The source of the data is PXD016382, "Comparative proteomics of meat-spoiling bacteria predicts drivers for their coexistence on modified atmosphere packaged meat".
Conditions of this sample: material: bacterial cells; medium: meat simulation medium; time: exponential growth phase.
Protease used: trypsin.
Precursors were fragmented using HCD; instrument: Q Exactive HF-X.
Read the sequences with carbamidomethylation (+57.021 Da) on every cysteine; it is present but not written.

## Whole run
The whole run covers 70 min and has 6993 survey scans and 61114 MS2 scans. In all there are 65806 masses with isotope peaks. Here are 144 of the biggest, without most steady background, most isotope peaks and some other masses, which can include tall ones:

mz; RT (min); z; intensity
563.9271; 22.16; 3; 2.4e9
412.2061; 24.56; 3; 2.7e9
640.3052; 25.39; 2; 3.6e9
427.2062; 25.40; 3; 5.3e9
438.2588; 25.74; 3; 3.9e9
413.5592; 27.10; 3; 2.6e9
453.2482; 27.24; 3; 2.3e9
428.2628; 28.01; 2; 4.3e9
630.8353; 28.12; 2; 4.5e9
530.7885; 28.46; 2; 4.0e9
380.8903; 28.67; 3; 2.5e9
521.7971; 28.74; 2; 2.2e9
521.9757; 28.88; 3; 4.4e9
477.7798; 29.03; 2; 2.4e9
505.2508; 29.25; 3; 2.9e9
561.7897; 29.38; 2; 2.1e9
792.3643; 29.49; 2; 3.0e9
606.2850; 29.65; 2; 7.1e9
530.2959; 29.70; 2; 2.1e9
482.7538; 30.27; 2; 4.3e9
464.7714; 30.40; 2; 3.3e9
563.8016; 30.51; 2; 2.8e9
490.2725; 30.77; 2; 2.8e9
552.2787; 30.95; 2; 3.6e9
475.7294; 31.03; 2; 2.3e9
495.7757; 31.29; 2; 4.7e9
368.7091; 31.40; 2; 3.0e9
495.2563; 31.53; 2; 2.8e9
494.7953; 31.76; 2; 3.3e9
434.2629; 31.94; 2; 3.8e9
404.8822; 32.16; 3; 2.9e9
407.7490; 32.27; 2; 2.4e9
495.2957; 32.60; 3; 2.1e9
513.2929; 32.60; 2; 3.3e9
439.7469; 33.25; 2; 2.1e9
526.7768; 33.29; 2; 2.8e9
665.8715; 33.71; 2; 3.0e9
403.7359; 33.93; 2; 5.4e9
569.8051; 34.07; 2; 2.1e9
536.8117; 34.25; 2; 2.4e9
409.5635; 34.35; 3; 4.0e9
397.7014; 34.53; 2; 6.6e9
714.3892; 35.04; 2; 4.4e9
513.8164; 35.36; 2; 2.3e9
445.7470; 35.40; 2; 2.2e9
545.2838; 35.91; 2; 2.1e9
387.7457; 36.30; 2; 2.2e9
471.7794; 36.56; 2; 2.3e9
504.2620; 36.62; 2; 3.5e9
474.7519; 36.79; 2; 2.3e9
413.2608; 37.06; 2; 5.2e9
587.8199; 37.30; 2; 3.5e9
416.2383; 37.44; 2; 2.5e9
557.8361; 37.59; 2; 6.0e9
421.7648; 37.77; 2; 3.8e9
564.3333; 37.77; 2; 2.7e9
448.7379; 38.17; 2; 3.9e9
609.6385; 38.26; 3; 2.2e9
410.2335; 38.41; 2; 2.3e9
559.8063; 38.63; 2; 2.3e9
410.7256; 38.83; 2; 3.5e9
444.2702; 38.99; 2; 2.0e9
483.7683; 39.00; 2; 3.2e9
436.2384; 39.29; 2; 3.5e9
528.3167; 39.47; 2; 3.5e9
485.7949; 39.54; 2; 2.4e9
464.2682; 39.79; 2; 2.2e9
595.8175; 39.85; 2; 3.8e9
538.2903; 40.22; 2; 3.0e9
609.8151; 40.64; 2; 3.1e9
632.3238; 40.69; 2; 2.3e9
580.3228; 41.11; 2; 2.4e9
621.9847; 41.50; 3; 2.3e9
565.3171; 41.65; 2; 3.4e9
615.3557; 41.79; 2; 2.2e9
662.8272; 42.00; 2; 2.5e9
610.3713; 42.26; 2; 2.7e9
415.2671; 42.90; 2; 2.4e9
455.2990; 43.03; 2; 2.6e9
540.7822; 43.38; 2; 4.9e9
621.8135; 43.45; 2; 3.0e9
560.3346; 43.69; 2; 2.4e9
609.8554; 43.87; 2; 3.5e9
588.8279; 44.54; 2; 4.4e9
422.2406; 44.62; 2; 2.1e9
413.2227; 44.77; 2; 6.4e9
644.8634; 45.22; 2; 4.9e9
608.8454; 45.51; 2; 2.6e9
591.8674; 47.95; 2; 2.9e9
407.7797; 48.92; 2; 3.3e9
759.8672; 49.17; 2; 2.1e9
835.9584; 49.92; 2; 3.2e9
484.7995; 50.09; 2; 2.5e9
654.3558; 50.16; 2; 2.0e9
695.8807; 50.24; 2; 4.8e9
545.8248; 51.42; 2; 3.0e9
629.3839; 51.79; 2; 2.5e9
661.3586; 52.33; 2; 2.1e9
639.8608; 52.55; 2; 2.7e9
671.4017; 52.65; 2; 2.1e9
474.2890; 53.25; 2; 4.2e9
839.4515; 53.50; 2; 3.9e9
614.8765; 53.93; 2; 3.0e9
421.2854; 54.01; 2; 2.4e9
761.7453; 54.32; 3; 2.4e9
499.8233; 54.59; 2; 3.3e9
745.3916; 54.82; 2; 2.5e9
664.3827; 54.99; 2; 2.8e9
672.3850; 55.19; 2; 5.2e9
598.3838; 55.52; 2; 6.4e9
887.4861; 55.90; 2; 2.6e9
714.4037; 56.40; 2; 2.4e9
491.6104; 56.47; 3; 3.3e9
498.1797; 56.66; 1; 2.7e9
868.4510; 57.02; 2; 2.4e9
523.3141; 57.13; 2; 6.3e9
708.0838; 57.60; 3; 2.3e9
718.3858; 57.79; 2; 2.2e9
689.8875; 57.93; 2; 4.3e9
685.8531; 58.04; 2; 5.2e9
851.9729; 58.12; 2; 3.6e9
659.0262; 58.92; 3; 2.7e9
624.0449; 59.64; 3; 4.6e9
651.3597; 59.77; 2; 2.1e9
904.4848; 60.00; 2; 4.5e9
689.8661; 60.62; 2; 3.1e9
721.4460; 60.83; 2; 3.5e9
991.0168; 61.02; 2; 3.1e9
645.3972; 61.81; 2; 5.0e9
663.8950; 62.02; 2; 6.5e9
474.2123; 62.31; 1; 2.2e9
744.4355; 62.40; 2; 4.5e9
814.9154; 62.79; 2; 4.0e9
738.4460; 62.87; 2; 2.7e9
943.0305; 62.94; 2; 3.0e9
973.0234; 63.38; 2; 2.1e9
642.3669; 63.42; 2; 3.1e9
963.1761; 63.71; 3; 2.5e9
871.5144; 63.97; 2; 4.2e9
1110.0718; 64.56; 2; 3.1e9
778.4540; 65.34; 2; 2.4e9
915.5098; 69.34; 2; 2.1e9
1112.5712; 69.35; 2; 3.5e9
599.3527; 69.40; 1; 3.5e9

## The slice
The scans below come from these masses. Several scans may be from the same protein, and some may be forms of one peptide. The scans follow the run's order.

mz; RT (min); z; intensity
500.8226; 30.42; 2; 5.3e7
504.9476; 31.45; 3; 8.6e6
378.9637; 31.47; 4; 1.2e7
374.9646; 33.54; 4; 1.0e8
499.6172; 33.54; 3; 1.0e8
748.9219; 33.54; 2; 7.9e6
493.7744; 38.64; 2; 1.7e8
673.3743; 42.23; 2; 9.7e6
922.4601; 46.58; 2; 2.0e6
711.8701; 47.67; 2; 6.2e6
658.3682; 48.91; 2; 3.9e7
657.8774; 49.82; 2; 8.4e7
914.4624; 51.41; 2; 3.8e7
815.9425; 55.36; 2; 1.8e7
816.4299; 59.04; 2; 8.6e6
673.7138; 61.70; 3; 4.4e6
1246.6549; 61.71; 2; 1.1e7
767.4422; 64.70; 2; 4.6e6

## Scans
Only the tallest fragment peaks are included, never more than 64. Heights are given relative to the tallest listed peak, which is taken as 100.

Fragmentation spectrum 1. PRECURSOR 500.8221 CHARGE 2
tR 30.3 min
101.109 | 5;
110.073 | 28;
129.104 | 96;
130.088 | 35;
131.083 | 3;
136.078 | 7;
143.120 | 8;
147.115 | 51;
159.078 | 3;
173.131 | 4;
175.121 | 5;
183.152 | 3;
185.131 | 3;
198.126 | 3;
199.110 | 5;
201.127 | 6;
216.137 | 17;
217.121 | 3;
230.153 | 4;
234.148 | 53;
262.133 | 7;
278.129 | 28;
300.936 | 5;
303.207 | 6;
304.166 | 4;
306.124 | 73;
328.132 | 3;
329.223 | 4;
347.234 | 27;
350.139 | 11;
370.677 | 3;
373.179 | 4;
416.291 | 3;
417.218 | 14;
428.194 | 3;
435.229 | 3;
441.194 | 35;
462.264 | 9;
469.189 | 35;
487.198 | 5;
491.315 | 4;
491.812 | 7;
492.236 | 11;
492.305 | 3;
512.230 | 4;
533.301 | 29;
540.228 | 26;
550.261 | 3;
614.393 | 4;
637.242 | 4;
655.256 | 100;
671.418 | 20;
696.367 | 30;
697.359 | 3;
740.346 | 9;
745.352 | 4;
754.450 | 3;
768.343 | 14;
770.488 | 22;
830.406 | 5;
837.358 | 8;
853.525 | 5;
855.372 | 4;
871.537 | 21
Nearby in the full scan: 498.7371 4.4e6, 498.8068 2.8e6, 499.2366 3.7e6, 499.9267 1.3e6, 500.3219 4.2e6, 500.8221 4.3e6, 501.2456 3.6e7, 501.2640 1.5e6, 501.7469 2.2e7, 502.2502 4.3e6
Peak labels: 147.12 y1 +K, 303.21 y3 +GV, 416.29 y4 +I, 614.39 y6 +PT, 671.42 y7 +G, 770.49 y8 +V, 871.54 y9 +T, 230.15 b2 +KT, 329.22 b3 +V, 754.45 b8, 853.53 b9 +V, 129.10 y1-18, 130.09 y1-17, 101.11 a1, 491.32 parent-18(2+), 491.81 parent-18(2+) M+1
Hits:
  KTVGPTIGVK as its M+1 isotope - very strong, 99%
Source protein: Deoxyribose-phosphate aldolase (deoC, A0A7Z8G608)

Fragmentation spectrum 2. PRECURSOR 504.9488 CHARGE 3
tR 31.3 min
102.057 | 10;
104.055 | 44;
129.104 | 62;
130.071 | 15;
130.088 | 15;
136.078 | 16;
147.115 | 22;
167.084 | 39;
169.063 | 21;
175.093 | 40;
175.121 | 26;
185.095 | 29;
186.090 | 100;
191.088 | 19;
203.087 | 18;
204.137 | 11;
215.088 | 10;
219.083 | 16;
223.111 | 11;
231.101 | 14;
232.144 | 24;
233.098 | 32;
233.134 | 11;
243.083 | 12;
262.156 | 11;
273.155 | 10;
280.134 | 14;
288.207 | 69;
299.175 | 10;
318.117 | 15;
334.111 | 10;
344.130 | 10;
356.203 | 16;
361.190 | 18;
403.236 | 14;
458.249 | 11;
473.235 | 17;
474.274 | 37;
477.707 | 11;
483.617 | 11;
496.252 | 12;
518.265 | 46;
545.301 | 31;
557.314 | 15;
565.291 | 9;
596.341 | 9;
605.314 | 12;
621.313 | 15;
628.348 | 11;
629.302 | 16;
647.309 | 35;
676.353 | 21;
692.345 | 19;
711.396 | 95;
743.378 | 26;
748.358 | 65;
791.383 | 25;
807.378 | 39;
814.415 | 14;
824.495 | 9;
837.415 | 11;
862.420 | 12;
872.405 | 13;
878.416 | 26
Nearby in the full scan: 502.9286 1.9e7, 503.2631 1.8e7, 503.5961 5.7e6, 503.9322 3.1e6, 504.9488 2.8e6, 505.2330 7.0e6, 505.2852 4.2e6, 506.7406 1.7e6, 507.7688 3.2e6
Peak labels: 147.12 y1 +K, 545.30 y5, 273.16 y5(2+), 130.09 y1-17, 233.13 a2, 104.06 imm(M)
Hits:
  M(ox)IDHTLLKPEATK - weak, 60%
  something unlisted - weak, 40%
Source protein: Deoxyribose-phosphate aldolase (deoC, A0A7Z8G608), if the peptide is right

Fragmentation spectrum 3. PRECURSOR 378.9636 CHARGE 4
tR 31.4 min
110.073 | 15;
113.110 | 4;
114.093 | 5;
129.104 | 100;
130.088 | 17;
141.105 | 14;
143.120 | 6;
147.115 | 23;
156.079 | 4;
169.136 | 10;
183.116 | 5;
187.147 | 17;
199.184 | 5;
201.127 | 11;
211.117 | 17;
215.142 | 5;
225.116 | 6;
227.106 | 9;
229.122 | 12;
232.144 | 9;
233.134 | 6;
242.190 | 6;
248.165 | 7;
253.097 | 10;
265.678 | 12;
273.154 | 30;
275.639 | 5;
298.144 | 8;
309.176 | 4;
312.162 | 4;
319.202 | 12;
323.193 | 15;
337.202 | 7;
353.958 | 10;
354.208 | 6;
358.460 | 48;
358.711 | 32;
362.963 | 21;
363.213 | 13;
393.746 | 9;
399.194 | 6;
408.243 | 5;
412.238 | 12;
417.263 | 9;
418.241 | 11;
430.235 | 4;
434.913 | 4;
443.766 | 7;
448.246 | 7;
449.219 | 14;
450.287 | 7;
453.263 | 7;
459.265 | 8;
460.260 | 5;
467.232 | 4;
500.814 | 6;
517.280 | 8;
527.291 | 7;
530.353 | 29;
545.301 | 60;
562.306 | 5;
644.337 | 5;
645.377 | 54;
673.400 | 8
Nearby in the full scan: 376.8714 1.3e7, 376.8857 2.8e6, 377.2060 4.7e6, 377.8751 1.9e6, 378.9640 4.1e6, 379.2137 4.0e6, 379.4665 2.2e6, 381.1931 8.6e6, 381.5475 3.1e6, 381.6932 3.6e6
Peak labels: 147.12 y1 +K, 248.17 y2 +T, 319.20 y3 +A, 448.25 y4 +E, 545.30 y5 +P, 273.15 y5(2+), 673.40 y6 +K, 337.20 y6(2+), 393.75 y7(2+) +L, 450.29 y8(2+) +L, 500.81 y9(2+) +T, 418.24 y11(3+) +DH, 129.10 y1-18, 130.09 y1-17, 430.24 y4-18, 527.29 y5-18, 312.16 b3-64, 449.22 b4-64, 233.13 a2, 362.96 parent-64(4+), 298.14 int(PEA), 399.19 int(PEAT), 467.23 int(IDHT), 110.07 imm(H), 363.21 parent-64(4+) M+1
Hits:
  M(ox)IDHTLLKPEATK - very strong, 99%
Source protein: Deoxyribose-phosphate aldolase (deoC, A0A7Z8G608)

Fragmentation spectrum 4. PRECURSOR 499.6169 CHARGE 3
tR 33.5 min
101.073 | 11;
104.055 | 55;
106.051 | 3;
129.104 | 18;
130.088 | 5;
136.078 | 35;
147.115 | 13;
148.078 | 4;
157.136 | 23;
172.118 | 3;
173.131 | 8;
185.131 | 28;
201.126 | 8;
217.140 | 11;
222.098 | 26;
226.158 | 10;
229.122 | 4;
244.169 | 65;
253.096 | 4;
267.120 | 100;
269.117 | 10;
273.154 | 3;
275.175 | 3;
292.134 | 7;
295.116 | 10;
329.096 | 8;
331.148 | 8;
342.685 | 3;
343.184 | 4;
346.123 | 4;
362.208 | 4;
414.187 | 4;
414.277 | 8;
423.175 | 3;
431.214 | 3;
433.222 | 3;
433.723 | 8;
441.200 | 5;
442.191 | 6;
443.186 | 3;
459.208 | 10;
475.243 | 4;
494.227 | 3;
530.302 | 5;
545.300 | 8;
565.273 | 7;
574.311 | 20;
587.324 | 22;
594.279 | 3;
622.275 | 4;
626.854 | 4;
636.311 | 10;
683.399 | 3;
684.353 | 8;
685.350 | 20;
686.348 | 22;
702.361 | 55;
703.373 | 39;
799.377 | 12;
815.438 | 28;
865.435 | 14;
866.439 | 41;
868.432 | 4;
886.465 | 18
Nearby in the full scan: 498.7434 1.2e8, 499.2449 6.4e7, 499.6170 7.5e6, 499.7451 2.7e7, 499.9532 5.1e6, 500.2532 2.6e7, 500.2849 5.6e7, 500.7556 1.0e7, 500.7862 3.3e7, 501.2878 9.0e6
Against scan 3, this peptide measures about 16.00 Da lighter. Recurring here: that scan's y1, y5 and y5(2+).
Peak labels: 147.12 y1 +K, 545.30 y5, 273.15 y5(2+), 626.85 y11(2+), 683.40 y12(2+) +I, 129.10 y1-18, 130.09 y1-17, 217.14 a2, 104.06 imm(M)
Hits:
  MIDHTLLKPEATK - strong, 90%
Source protein: Deoxyribose-phosphate aldolase (deoC, A0A7Z8G608)
Probably mixed in: MYQCGLPK, charge 2, m/z 498.74; its peaks: 244.17 y2, 295.12 b2, 414.28 y4, 423.18 b3, 574.31 y5, 865.44 y7

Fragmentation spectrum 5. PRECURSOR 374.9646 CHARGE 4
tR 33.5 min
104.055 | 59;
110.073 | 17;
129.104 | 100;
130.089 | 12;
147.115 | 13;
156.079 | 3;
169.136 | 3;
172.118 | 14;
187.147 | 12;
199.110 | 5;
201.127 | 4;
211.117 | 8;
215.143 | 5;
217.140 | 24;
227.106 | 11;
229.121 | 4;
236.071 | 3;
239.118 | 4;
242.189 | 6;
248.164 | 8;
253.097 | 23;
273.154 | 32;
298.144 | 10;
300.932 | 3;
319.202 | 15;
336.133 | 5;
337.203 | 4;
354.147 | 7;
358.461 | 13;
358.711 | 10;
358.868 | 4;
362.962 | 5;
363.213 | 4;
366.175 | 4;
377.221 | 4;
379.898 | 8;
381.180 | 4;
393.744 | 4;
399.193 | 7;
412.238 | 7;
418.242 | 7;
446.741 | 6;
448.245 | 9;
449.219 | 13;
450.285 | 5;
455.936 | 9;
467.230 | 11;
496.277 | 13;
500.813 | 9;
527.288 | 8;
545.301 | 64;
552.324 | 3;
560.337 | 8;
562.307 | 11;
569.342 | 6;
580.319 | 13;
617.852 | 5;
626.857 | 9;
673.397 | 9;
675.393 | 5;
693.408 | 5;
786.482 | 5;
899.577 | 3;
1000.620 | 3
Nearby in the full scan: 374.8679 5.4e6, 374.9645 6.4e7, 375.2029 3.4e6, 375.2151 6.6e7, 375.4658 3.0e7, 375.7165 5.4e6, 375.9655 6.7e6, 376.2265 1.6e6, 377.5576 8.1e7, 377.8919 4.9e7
The same neutral mass as scan 4, at another charge and at about the same time. Recurring here: that scan's y1, y5, y5(2+) and y11(2+).
Peak labels: 147.12 y1 +K, 248.16 y2 +T, 319.20 y3 +A, 448.25 y4 +E, 545.30 y5 +P, 273.15 y5(2+), 673.40 y6 +K, 337.20 y6(2+), 786.48 y7 +L, 393.74 y7(2+), 899.58 y8 +L, 450.29 y8(2+), 1000.62 y9 +T, 500.81 y9(2+), 569.34 y10(2+) +H, 379.90 y10(3+), 626.86 y11(2+) +D, 418.24 y11(3+), 455.94 y12(3+) +I, 129.10 y1-18, 130.09 y1-17, 527.29 y5-18, 560.34 y10-18(2+), 617.85 y11-18(2+), 217.14 a2, 187.15 int(TL-28), 199.11 int(PE-28), 201.13 int(ID-28), 215.14 int(TL), 227.11 int(PE), 229.12 int(ID), 239.12 int(HT), 242.19 int(LK), 253.10 int(DH), 298.14 int(PEA), 336.13 int(DHT-18), 354.15 int(DHT), 399.19 int(PEAT), 467.23 int(IDHT), 104.06 imm(M), 110.07 imm(H)
Hits:
  MIDHTLLKPEATK - very strong, 99%
Source protein: Deoxyribose-phosphate aldolase (deoC, A0A7Z8G608)

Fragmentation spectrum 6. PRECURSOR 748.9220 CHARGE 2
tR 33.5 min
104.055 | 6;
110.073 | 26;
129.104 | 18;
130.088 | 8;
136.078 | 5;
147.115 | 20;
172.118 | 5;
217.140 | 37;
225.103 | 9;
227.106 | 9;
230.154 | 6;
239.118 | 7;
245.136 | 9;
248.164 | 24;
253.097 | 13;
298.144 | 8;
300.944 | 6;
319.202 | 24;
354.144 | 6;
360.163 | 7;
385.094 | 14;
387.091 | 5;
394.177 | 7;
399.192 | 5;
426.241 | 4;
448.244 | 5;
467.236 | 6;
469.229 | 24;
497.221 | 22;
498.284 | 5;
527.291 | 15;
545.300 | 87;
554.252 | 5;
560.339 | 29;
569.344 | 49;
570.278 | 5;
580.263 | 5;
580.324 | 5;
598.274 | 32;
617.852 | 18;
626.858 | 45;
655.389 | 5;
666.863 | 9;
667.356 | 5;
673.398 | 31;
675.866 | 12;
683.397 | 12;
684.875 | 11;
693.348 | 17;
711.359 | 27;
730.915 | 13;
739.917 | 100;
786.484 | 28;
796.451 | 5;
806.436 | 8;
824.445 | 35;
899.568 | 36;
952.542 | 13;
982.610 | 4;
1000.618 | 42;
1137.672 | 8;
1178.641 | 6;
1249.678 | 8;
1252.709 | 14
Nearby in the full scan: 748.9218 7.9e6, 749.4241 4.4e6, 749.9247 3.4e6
The same neutral mass as scan 5, in a different charge state and at about the same time. Shared peaks include scan 5's y4, y5, y6, y7, y8, y9, y10(2+) and y11(2+).
Peak labels: 147.12 y1 +K, 248.16 y2 +T, 319.20 y3 +A, 448.24 y4 +E, 545.30 y5 +P, 673.40 y6 +K, 786.48 y7 +L, 899.57 y8 +L, 1000.62 y9 +T, 1137.67 y10 +H, 569.34 y10(2+), 1252.71 y11 +D, 626.86 y11(2+), 683.40 y12(2+) +I, 245.14 b2 +MI, 360.16 b3 +D, 497.22 b4 +H, 598.27 b5 +T, 711.36 b6 +L, 824.45 b7 +L, 952.54 b8 +K, 1178.64 b10 +PE, 1249.68 b11 +A, 675.87 b12(2+) +T, 129.10 y1-18, 130.09 y1-17, 230.15 y2-18, 527.29 y5-18, 655.39 y6-18, 982.61 y9-18, 560.34 y10-18(2+), 617.85 y11-18(2+), 580.26 b5-18, 693.35 b6-18, 806.44 b7-18, 666.86 b12-18(2+), 667.36 b12-17(2+), 217.14 a2, 469.23 a4, 570.28 a5, 796.45 a7, 739.92 parent-18(2+), 225.10 int(DH-28), 227.11 int(PE), 239.12 int(HT), 253.10 int(DH), 298.14 int(PEA), 354.14 int(DHT), 399.19 int(PEAT), 426.24 int(KPEA), 104.06 imm(M), 110.07 imm(H)
Hits:
  MIDHTLLKPEATK - very strong, 99%
Source protein: Deoxyribose-phosphate aldolase (deoC, A0A7Z8G608)

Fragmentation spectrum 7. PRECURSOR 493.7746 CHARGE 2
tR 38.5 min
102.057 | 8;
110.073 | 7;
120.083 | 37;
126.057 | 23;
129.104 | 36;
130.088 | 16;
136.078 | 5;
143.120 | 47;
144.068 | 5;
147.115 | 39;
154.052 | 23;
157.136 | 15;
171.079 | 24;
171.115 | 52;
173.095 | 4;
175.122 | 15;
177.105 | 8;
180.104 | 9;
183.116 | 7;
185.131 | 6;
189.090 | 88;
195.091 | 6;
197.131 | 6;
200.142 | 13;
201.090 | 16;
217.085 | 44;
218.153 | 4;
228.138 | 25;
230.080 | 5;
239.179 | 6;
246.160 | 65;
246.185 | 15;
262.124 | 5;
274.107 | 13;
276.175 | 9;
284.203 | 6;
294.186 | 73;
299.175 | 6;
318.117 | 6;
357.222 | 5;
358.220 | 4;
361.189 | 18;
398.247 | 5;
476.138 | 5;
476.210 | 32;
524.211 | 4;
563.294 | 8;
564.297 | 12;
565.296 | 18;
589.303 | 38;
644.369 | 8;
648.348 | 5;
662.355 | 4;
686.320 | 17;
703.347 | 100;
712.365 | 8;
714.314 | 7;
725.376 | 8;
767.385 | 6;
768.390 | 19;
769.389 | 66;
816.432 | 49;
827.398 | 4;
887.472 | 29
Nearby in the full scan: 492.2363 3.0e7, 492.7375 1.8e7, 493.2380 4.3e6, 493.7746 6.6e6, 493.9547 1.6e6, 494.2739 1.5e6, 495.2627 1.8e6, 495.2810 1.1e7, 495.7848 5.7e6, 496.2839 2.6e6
Peak labels: 175.12 y1 +R, 246.16 y2 +A, 361.19 y3 +D, 589.30 y5 +ID, 703.35 y6 +N, 816.43 y7 +I, 887.47 y8 +A, 171.12 b2 +VA, 284.20 b3 +I, 398.25 b4 +N, 686.32 y6-17, 143.12 a2, 299.18 int(AIN)
Hits:
  VAINIDDAR - very strong, 99%
Source protein: Pyrrolidone-carboxylate peptidase (pcp, A0A7Z8G6B4)

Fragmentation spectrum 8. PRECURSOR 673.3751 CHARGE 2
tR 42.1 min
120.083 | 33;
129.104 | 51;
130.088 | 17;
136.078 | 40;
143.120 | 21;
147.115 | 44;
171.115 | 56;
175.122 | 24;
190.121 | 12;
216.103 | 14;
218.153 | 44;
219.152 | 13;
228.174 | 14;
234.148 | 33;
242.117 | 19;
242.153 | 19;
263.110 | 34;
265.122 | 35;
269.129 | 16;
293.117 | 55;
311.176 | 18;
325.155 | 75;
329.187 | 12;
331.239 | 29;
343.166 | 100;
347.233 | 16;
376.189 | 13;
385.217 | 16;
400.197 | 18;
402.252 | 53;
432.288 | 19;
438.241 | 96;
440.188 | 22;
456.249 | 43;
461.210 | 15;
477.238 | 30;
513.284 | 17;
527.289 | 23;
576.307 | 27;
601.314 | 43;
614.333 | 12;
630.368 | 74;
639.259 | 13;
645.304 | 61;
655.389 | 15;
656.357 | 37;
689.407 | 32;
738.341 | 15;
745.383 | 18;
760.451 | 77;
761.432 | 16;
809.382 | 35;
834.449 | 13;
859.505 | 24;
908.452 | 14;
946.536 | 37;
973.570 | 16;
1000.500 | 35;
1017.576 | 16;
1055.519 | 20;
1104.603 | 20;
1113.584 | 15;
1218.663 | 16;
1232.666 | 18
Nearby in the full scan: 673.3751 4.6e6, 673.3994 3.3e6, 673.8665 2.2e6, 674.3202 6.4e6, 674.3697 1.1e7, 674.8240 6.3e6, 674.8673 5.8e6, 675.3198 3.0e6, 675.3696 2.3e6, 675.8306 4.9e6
Peak labels: 147.12 y1 +K, 376.19 y3 +ND, 477.24 y4 +T, 576.31 y5 +V, 859.51 y8 +VAI, 946.54 y9 +S, 1017.58 y10 +A, 1104.60 y11 +S, 1232.67 y13 +GA, 171.12 b2 +IG, 242.15 b3 +A, 329.19 b4 +S, 129.10 y1-18, 130.09 y1-17, 311.18 b4-18, 143.12 a2
Hits:
  IGASASVAIVTNDK - strong, 90%
Source protein: Deoxyribose-phosphate aldolase (deoC, A0A7Z8G608)
Probably mixed in: YEFVAVESM(ox)EK, charge 2, m/z 674.32; its peaks: 293.12 b2, 440.19 b3, 738.34 y6, 809.38 y7, 908.45 y8, 1055.52 y9

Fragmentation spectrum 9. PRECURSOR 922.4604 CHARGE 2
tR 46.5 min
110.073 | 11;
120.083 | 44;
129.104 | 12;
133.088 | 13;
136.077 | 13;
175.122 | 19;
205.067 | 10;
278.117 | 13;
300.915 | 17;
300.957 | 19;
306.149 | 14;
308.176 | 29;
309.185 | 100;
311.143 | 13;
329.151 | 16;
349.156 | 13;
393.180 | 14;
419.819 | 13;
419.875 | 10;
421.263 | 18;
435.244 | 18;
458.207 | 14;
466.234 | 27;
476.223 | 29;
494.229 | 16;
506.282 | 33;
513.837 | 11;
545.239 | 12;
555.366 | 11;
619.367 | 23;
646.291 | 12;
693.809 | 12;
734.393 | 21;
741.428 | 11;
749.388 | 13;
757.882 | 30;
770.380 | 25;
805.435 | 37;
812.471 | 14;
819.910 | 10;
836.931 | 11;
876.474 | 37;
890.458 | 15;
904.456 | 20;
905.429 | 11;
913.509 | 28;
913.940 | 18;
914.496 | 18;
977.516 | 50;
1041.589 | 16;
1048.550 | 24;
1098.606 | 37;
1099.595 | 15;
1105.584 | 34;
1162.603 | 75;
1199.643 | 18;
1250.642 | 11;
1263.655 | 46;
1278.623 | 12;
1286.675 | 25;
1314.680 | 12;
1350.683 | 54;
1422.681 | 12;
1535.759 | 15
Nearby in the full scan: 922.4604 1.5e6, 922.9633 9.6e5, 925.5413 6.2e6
Peak labels: 175.12 y1 +R, 435.24 y3 +LM(ox), 506.28 y4 +A, 619.37 y5 +I, 734.39 y6 +D, 805.44 y7 +A, 876.47 y8 +A, 977.52 y9 +T, 1048.55 y10 +A, 1105.58 y11 +G, 1162.60 y12 +G, 1263.66 y13 +T, 1350.68 y14 +S, 749.39 y15(2+) +F, 494.23 b5, 555.37 y5-64, 812.47 y8-64, 1041.59 y11-64, 1098.61 y12-64, 819.91 y17-17(2+), 329.15 b4-18, 476.22 b5-18, 466.23 a5, 890.46 parent-64(2+), 913.94 parent-17(2+), 306.15 int(TGF), 393.18 int(STGF), 120.08 imm(F)
Hits:
  TSTGFSTGGATAADIALM(ox)R - very strong, 99%
Source protein: Deoxyribose-phosphate aldolase (deoC, A0A7Z8G608)

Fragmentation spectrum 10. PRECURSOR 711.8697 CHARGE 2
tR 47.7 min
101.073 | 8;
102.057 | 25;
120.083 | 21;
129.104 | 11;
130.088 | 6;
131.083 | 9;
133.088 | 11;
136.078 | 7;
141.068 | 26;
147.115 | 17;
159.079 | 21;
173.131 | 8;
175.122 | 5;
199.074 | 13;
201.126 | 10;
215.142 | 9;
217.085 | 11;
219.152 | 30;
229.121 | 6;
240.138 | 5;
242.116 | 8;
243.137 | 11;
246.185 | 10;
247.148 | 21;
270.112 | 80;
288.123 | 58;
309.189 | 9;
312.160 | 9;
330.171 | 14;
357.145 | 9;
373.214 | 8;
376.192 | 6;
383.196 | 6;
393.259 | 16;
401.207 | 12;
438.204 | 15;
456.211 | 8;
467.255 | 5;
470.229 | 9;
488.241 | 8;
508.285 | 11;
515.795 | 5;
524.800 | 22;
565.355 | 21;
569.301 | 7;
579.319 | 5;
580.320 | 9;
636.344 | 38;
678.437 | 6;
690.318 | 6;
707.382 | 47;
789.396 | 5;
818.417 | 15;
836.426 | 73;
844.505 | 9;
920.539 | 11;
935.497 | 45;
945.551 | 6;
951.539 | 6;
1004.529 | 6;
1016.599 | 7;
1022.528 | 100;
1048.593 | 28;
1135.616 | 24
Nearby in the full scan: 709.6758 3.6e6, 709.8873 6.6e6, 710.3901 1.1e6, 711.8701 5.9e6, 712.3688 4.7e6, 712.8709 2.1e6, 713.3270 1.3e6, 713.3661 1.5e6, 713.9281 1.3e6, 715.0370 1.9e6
Peak labels: 147.12 y1 +K, 246.19 y2 +V, 393.26 y3 +F, 508.29 y4 +D, 579.32 y5 +A, 636.34 y6 +G, 707.38 y7 +A, 836.43 y8 +E, 935.50 y9 +V, 1022.53 y10 +S, 1135.62 y11 +L, 159.08 b2 +AS, 288.12 b3 +E, 401.21 b4 +L, 488.24 b5 +S, 129.10 y1-18, 130.09 y1-17, 818.42 y8-18, 141.07 b2-18, 270.11 b3-18, 383.20 b4-18, 470.23 b5-18, 569.30 b6-18, 131.08 a2, 373.21 a4, 173.13 int(LS-28), 199.07 int(SE-18), 201.13 int(LS), 215.14 int(EL-28), 217.09 int(SE), 219.15 int(FV-28), 229.12 int(VE), 243.14 int(EL), 247.15 int(FV), 312.16 int(SEL-18), 330.17 int(SEL), 102.06 imm(E), 120.08 imm(F)
Hits:
  ASELSVEAGADFVK - very strong, 99%
Source protein: Deoxyribose-phosphate aldolase (deoC, A0A7Z8G608)

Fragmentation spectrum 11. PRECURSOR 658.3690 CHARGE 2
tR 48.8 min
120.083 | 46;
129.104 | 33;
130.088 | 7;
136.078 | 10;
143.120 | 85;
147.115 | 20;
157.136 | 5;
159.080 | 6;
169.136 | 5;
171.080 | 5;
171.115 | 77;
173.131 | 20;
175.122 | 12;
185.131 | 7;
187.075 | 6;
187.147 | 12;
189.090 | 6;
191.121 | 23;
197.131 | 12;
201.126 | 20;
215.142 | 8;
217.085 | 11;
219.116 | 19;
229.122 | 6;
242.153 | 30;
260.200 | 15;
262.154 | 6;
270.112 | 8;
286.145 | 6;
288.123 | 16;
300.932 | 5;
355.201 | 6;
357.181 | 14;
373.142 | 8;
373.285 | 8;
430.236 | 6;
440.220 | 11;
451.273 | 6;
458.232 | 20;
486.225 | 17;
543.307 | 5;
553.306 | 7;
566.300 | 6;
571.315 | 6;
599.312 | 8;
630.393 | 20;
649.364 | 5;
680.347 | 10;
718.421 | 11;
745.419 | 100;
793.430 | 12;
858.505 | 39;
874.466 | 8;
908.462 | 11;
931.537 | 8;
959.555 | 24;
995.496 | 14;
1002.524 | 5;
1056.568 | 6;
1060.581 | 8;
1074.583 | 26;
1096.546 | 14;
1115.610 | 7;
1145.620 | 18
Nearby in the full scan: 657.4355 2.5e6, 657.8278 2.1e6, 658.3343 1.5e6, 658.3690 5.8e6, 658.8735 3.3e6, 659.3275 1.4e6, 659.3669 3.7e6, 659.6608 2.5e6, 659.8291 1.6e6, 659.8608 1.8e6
Peak labels: 147.12 y1 +K, 260.20 y2 +I, 373.29 y3 +I, 630.39 y6 +GAE, 745.42 y7 +N(deam), 858.51 y8 +I, 959.56 y9 +T, 1074.58 y10 +D, 1145.62 y11 +A, 171.12 b2 +GL, 242.15 b3 +A, 357.18 b4 +D, 458.23 b5 +T, 571.32 b6 +I, 129.10 y1-18, 130.09 y1-17, 1056.57 y10-18, 440.22 b5-18, 553.31 b6-18, 143.12 a2, 430.24 a5, 649.36 parent-18(2+), 157.14 int(LA-28), 159.08 int(AD-28), 185.13 int(LA), 187.08 int(AD), 187.15 int(TI-28), 189.09 int(DT-28), 197.13 int(TI-18), 201.13 int(IN(deam)-28), 215.14 int(TI), 217.09 int(DT), 229.12 int(IN(deam)), 270.11 int(ADT-18), 286.15 int(IN(deam)G), 288.12 int(ADT), 373.14 int(N(deam)GAE)
Hits:
  GLADTIN(deam)GAEIIK - very strong, 99%
Source protein: Pyrrolidone-carboxylate peptidase (pcp, A0A7Z8G6B4)

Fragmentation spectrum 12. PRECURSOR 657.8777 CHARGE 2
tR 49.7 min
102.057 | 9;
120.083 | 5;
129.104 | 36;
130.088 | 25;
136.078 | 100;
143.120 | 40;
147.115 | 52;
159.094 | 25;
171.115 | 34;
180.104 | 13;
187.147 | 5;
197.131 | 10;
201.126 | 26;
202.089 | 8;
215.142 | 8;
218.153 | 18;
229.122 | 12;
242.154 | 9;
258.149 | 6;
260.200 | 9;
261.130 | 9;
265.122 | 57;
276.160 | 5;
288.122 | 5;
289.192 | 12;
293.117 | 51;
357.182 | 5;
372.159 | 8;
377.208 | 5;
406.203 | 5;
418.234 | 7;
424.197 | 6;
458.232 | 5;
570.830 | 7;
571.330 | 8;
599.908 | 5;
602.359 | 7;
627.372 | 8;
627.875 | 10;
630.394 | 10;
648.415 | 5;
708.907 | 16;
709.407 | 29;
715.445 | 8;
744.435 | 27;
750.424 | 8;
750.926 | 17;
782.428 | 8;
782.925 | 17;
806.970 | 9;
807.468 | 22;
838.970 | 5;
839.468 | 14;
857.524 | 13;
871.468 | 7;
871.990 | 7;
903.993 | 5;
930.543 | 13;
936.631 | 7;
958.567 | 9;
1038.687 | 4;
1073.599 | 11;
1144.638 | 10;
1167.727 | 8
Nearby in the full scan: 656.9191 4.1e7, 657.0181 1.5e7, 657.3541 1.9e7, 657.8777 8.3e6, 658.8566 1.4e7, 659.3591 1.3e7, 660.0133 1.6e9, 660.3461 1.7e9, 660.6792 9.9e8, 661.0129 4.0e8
Against scan 11, the neutral mass is about 0.98 Da lighter. The peaks in common include scan 11's b2, b3, b4, b5, y1, y2 and y6. Shifted by that mass: that scan's y7 to 744.44, y8 to 857.52, y9 to 958.57, y10 to 1073.60, y11 to 1144.64.
Peak labels: 147.12 y1 +K, 260.20 y2 +I, 630.39 y6, 744.44 y7 +N, 857.52 y8 +I, 958.57 y9 +T, 1073.60 y10 +D, 1144.64 y11 +A, 171.12 b2 +GL, 242.15 b3 +A, 357.18 b4 +D, 458.23 b5 +T, 129.10 y1-18, 130.09 y1-17, 143.12 a2, 288.12 int(ADT), 372.16 int(NGAE), 102.06 imm(E)
Hits:
  GLADTINGAEIIK - very strong, 99%
Source protein: Pyrrolidone-carboxylate peptidase (pcp, A0A7Z8G6B4)
Probably mixed in: YEIM(ox)YIIRPNIEEAAK, charge 3, m/z 657.02; its peaks: 218.15 y2, 289.19 y3, 293.12 b2, 406.20 b3, 418.23 y4, 871.47 y8

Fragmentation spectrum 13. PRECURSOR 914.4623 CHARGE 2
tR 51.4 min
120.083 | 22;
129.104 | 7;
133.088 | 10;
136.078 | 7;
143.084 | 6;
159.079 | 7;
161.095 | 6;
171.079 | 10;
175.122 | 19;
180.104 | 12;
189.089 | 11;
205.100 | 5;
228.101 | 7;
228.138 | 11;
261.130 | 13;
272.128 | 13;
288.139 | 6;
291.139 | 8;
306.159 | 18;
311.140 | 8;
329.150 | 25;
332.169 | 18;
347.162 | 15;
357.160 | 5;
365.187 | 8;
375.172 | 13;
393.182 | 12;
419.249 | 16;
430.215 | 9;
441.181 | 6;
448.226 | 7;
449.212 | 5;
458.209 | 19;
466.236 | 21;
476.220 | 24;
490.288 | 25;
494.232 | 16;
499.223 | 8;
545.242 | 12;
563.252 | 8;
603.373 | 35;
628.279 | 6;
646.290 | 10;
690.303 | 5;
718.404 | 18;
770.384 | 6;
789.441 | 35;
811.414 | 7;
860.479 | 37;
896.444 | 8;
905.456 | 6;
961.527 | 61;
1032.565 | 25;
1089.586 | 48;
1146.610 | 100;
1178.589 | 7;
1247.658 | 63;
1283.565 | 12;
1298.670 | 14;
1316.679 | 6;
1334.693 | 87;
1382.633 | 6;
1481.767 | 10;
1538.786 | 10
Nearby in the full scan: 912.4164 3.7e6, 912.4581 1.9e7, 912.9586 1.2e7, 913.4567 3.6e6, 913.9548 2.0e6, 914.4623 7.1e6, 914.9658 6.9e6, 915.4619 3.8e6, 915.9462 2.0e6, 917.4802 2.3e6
Compared with scan 9, the neutral mass is about 16.00 Da lighter. The peaks in common include that scan's b5 and y1. Moved by the same mass: scan 9's y3 to 419.25, y4 to 490.29, y5 to 603.37, y6 to 718.40, y7 to 789.44.
Peak labels: 175.12 y1 +R, 419.25 y3 +LM, 490.29 y4 +A, 603.37 y5 +I, 718.40 y6 +D, 789.44 y7 +A, 860.48 y8 +A, 961.53 y9 +T, 1032.57 y10 +A, 1089.59 y11 +G, 1146.61 y12 +G, 1247.66 y13 +T, 1334.69 y14 +S, 1481.77 y15 +F, 1538.79 y16 +G, 189.09 b2 +TS, 347.16 b4 +TG, 494.23 b5 +F, 1316.68 y14-18, 811.41 y17-18(2+), 171.08 b2-18, 272.13 b3-18, 329.15 b4-18, 476.22 b5-18, 563.25 b6-18, 161.10 a2, 466.24 a5, 905.46 parent-18(2+), 143.08 int(AA), 159.08 int(TG), 205.10 int(GF), 393.18 int(STGF), 120.08 imm(F)
Hits:
  TSTGFSTGGATAADIALMR - very strong, 99%
Source protein: Deoxyribose-phosphate aldolase (deoC, A0A7Z8G608)

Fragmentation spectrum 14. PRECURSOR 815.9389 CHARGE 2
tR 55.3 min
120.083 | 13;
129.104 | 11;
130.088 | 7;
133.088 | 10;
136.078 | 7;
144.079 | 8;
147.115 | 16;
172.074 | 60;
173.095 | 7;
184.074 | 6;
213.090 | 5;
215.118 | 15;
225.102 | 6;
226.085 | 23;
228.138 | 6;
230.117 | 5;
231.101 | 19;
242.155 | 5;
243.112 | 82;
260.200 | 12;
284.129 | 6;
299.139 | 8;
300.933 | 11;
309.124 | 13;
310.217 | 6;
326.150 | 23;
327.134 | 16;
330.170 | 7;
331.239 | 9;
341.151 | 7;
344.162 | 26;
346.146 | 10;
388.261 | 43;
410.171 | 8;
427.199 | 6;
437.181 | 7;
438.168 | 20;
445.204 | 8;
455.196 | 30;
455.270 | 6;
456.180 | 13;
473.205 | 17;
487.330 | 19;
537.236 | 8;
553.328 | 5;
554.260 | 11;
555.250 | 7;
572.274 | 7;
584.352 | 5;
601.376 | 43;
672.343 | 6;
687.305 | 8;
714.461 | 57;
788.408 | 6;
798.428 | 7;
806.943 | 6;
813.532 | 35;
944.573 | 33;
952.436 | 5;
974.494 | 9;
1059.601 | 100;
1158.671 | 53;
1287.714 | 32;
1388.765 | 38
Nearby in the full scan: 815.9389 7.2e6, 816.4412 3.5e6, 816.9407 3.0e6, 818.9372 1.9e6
Peak labels: 147.12 y1 +K, 260.20 y2 +L, 331.24 y3 +A, 388.26 y4 +G, 487.33 y5 +V, 601.38 y6 +N, 714.46 y7 +I, 813.53 y8 +V, 944.57 y9 +M, 1059.60 y10 +D, 1158.67 y11 +V, 1287.71 y12 +E, 1388.77 y13 +T, 172.07 b2 +NG, 243.11 b3 +A, 344.16 b4 +T, 473.21 b5 +E, 572.27 b6 +V, 687.31 b7 +D, 129.10 y1-18, 130.09 y1-17, 584.35 y6-17, 225.10 b3-18, 226.09 b3-17, 326.15 b4-18, 327.13 b4-17, 455.20 b5-18, 456.18 b5-17, 554.26 b6-18, 555.25 b6-17, 144.08 a2, 215.12 a3, 173.10 int(AT), 213.09 int(TE-18), 228.14 int(IN), 230.12 int(GAT), 231.10 int(TE), 242.16 int(GAL), 330.17 int(TEV), 346.15 int(VDM)
Hits:
  NGATEVDMVINVGALK - very strong, 99%
Source protein: Deoxyribose-phosphate aldolase (deoC, A0A7Z8G608)

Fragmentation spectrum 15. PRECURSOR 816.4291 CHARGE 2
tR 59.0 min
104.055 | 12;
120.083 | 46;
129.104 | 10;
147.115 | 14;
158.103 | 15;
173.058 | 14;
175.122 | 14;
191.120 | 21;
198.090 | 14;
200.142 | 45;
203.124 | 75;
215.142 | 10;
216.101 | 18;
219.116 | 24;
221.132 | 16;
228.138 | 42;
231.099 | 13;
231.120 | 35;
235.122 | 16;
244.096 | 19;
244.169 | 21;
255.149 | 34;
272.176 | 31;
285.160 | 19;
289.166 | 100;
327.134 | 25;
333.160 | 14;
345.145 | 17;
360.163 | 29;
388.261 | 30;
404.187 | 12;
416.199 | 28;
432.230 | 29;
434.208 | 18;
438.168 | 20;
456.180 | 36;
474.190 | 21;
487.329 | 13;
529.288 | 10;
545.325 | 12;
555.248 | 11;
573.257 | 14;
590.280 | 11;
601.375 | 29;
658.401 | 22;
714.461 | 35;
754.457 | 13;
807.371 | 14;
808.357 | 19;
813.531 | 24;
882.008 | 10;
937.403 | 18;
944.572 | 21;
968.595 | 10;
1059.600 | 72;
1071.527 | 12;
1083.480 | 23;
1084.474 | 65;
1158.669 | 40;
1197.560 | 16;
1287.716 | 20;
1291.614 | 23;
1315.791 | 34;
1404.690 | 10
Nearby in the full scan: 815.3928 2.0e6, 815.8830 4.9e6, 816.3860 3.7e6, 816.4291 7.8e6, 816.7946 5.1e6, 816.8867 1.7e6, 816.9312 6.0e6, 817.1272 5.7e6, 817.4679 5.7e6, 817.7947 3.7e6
Against scan 14, the neutral mass is about 0.98 Da heavier. The peaks in common include that scan's y5, y6, y7, y8, y9, y10, y11 and y12. Shifted by that mass: that scan's b2 to 173.06, b3 to 244.10, b4 to 345.15, b5 to 474.19, b6 to 573.26.
Peak labels: 147.12 y1 +K, 388.26 y4 +GAL, 487.33 y5 +V, 601.38 y6 +N, 714.46 y7 +I, 813.53 y8 +V, 944.57 y9 +M, 1059.60 y10 +D, 1158.67 y11 +V, 1287.72 y12 +E, 173.06 b2 +N(deam)G, 244.10 b3 +A, 345.15 b4 +T, 474.19 b5 +E, 573.26 b6 +V, 129.10 y1-18, 327.13 b4-18, 456.18 b5-18, 555.25 b6-18, 216.10 a3, 228.14 int(VGA), 104.06 imm(M)
Hits:
  N(deam)GATEVDMVINVGALK - very strong, 99%
Source protein: Deoxyribose-phosphate aldolase (deoC, A0A7Z8G608)

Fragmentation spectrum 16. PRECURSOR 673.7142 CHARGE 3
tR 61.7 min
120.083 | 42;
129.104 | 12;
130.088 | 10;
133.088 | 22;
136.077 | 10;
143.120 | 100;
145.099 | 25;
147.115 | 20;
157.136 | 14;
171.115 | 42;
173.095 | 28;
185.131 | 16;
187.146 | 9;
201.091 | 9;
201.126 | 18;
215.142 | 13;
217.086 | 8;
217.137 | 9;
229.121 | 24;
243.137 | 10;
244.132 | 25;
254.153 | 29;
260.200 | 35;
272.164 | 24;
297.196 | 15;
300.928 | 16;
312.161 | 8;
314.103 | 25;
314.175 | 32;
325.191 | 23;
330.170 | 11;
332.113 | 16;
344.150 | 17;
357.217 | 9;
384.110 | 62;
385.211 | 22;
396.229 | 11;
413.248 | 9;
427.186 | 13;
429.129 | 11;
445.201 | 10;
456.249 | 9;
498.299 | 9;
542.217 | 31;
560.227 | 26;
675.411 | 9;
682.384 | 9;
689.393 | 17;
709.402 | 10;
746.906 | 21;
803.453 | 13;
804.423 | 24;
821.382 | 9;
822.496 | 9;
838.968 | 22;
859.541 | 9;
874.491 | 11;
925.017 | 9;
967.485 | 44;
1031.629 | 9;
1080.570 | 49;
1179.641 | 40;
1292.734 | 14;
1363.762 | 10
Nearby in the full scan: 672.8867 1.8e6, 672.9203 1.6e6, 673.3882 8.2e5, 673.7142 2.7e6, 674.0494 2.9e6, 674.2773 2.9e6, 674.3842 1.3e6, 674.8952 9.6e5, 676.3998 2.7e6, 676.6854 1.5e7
Peak labels: 147.12 y1 +K, 260.20 y2 +L, 689.39 y6, 804.42 y7 +D, 967.49 y8 +Y, 1080.57 y9 +L, 1179.64 y10 +V, 1292.73 y11 +I, 1363.76 y12 +A, 682.38 y12(2+), 746.91 y13(2+) +E, 803.45 y14(2+) +I, 838.97 y15(2+) +A, 874.49 y16(2+) +A, 925.02 y17(2+) +T, 171.12 b2 +GL, 272.16 b3 +T, 129.10 y1-18, 130.09 y1-17, 357.22 y3-18, 254.15 b3-18, 325.19 b4-18, 396.23 b5-18, 709.40 b8-18, 143.12 a2, 145.10 int(TA-28), 157.14 int(AI-28), 173.10 int(TA), 185.13 int(AI), 187.15 int(LT-28), 201.09 int(EA), 201.13 int(DL-28), 215.14 int(LT), 229.12 int(DL), 243.14 int(IE), 244.13 int(TAA), 314.18 int(AIE), 385.21 int(AAIE), 413.25 int(EAIV), 136.08 imm(Y)
Hits:
  GLTAAIEAIVLYDGKEDLK - very strong, 99%
Source protein: Pyrrolidone-carboxylate peptidase (pcp, A0A7Z8G6B4)

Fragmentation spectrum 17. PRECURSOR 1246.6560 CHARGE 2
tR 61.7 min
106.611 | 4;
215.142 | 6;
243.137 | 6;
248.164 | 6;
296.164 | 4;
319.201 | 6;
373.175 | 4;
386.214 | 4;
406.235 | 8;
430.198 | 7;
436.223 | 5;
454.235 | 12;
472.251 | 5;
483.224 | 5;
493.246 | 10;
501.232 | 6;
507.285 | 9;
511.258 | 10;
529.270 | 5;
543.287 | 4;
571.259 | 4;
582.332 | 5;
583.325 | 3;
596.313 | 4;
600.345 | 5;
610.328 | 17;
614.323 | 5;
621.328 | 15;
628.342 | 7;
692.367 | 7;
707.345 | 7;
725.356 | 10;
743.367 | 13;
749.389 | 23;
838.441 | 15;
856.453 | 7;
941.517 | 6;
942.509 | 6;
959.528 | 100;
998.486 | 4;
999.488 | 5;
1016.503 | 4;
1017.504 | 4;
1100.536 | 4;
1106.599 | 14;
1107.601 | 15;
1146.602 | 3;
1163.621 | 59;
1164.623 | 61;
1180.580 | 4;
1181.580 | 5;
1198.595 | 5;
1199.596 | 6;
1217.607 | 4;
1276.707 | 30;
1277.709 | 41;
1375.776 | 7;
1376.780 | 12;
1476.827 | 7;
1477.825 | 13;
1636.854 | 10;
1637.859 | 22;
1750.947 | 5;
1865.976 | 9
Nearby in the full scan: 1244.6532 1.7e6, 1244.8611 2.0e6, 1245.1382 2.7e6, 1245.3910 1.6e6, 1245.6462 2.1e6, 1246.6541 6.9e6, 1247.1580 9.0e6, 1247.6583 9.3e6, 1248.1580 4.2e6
Peak labels: 248.16 y2 +TK, 319.20 y3 +A, 406.24 y4 +S, 507.29 y5 +T, 621.33 y6 +N, 692.37 y7 +A, 749.39 y8 +G, 959.53 y10 +PL, 1106.60 y11 +F, 1163.62 y12 +G, 1276.71 y13 +I, 1375.78 y14 +V, 1476.83 y15 +T, 1636.85 y16 +C, 243.14 b2 +EL, 472.25 b5 +AGT, 529.27 b6 +G, 628.34 b7 +V, 743.37 b8 +D, 856.45 b9 +I, 941.52 y10-18, 942.51 y10-17, 1146.60 y12-17, 296.16 b3-18, 454.24 b5-18, 511.26 b6-18, 610.33 b7-18, 725.36 b8-18, 838.44 b9-18, 1198.60 b12-18, 215.14 a2, 600.35 a7, 373.18 int(TGVD), 1107.60 y11 M+1, 1164.62 y12 M+1, 1199.60 b12-18 M+1, 1277.71 y13 M+1
Hits:
  ELAGTGVDICTVIGFPLGANTSATK - very strong, 99%
Source protein: Deoxyribose-phosphate aldolase (deoC, A0A7Z8G608)

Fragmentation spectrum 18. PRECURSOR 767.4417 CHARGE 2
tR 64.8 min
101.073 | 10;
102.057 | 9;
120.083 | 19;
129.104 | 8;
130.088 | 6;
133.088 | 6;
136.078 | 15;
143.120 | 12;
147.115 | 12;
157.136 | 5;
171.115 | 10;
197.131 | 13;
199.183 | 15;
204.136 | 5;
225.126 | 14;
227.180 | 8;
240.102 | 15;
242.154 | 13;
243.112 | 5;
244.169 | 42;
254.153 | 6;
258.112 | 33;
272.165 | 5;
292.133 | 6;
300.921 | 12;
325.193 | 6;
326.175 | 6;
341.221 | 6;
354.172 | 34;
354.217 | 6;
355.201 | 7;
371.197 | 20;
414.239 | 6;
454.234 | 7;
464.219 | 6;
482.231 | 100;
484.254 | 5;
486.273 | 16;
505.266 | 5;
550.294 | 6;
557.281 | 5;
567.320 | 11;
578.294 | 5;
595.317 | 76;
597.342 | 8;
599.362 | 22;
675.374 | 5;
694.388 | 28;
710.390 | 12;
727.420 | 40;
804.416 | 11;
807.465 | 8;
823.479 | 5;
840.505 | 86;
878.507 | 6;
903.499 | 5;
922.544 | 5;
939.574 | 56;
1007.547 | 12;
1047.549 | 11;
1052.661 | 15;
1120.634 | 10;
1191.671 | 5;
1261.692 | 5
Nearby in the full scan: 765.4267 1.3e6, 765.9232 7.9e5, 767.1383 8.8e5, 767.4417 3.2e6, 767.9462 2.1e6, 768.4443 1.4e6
Relative to scan 16, this peptide measures about 485.25 Da lighter. The peaks in common include that scan's b2, b3 and y1. Shifted by that mass: scan 16's y6 to 204.14 (y2 here), y8 to 482.23 (y4 here), y9 to 595.32 (y5 here), y10 to 694.39 (y6 here), y11 to 807.47 (y7 here).
Peak labels: 147.12 y1 +K, 204.14 y2 +G, 482.23 y4 +YD, 595.32 y5 +L, 694.39 y6 +V, 807.47 y7 +I, 878.51 y8 +A, 1007.55 y9 +E, 1120.63 y10 +I, 1191.67 y11 +A, 171.12 b2 +GL, 272.17 b3 +T, 414.24 b5 +AA, 840.51 b9, 939.57 b10 +V, 1052.66 b11 +L, 129.10 y1-18, 130.09 y1-17, 464.22 y4-18, 578.29 y5-17, 254.15 b3-18, 325.19 b4-18, 143.12 a2, 244.17 a3, 102.06 imm(E), 136.08 imm(Y)
Hits:
  GLTAAIEAIVLYDGK - very strong, 99%
Source protein: Pyrrolidone-carboxylate peptidase (pcp, A0A7Z8G6B4)
Probably mixed in: LASEELVSPVLIGSVEAVSEAAK, charge 3, m/z 766.76; its peaks: 505.27 y5, 675.37 y7, 804.42 y8, 1047.55 y11

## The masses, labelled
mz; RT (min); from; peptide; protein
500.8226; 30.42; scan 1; KTVGPTIGVK as its M+1 isotope; deoC
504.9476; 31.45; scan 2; M(ox)IDHTLLKPEATK (uncertain); deoC, if the peptide is right
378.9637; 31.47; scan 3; M(ox)IDHTLLKPEATK; deoC
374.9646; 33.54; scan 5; MIDHTLLKPEATK; deoC
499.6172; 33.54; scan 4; MIDHTLLKPEATK; deoC
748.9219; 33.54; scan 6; MIDHTLLKPEATK; deoC
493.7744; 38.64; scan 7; VAINIDDAR; pcp
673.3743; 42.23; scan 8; IGASASVAIVTNDK; deoC
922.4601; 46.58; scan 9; TSTGFSTGGATAADIALM(ox)R; deoC
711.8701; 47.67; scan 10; ASELSVEAGADFVK; deoC
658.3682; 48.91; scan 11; GLADTIN(deam)GAEIIK; pcp
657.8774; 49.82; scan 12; GLADTINGAEIIK; pcp
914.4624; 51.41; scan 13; TSTGFSTGGATAADIALMR; deoC
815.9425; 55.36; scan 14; NGATEVDMVINVGALK; deoC
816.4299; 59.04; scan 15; N(deam)GATEVDMVINVGALK; deoC
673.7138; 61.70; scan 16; GLTAAIEAIVLYDGKEDLK; pcp
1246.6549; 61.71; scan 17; ELAGTGVDICTVIGFPLGANTSATK; deoC
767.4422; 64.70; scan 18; GLTAAIEAIVLYDGK; pcp

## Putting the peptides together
- Scans 1, 3, 4, 5, 6, 8, 9, 10, 13, 14, 15 and 17: 7 peptides of Deoxyribose-phosphate aldolase (deoC, A0A7Z8G608). These scans cover residues 6-18, 49-73, 83-98, 139-181 and 203-216 of its 223 residues. Scan 2 may belong here too.
- Scans 7, 11, 12, 16 and 18: 4 peptides of Pyrrolidone-carboxylate peptidase (pcp, A0A7Z8G6B4). These scans cover residues 25-37, 80-88 and 190-208 of its 215 residues.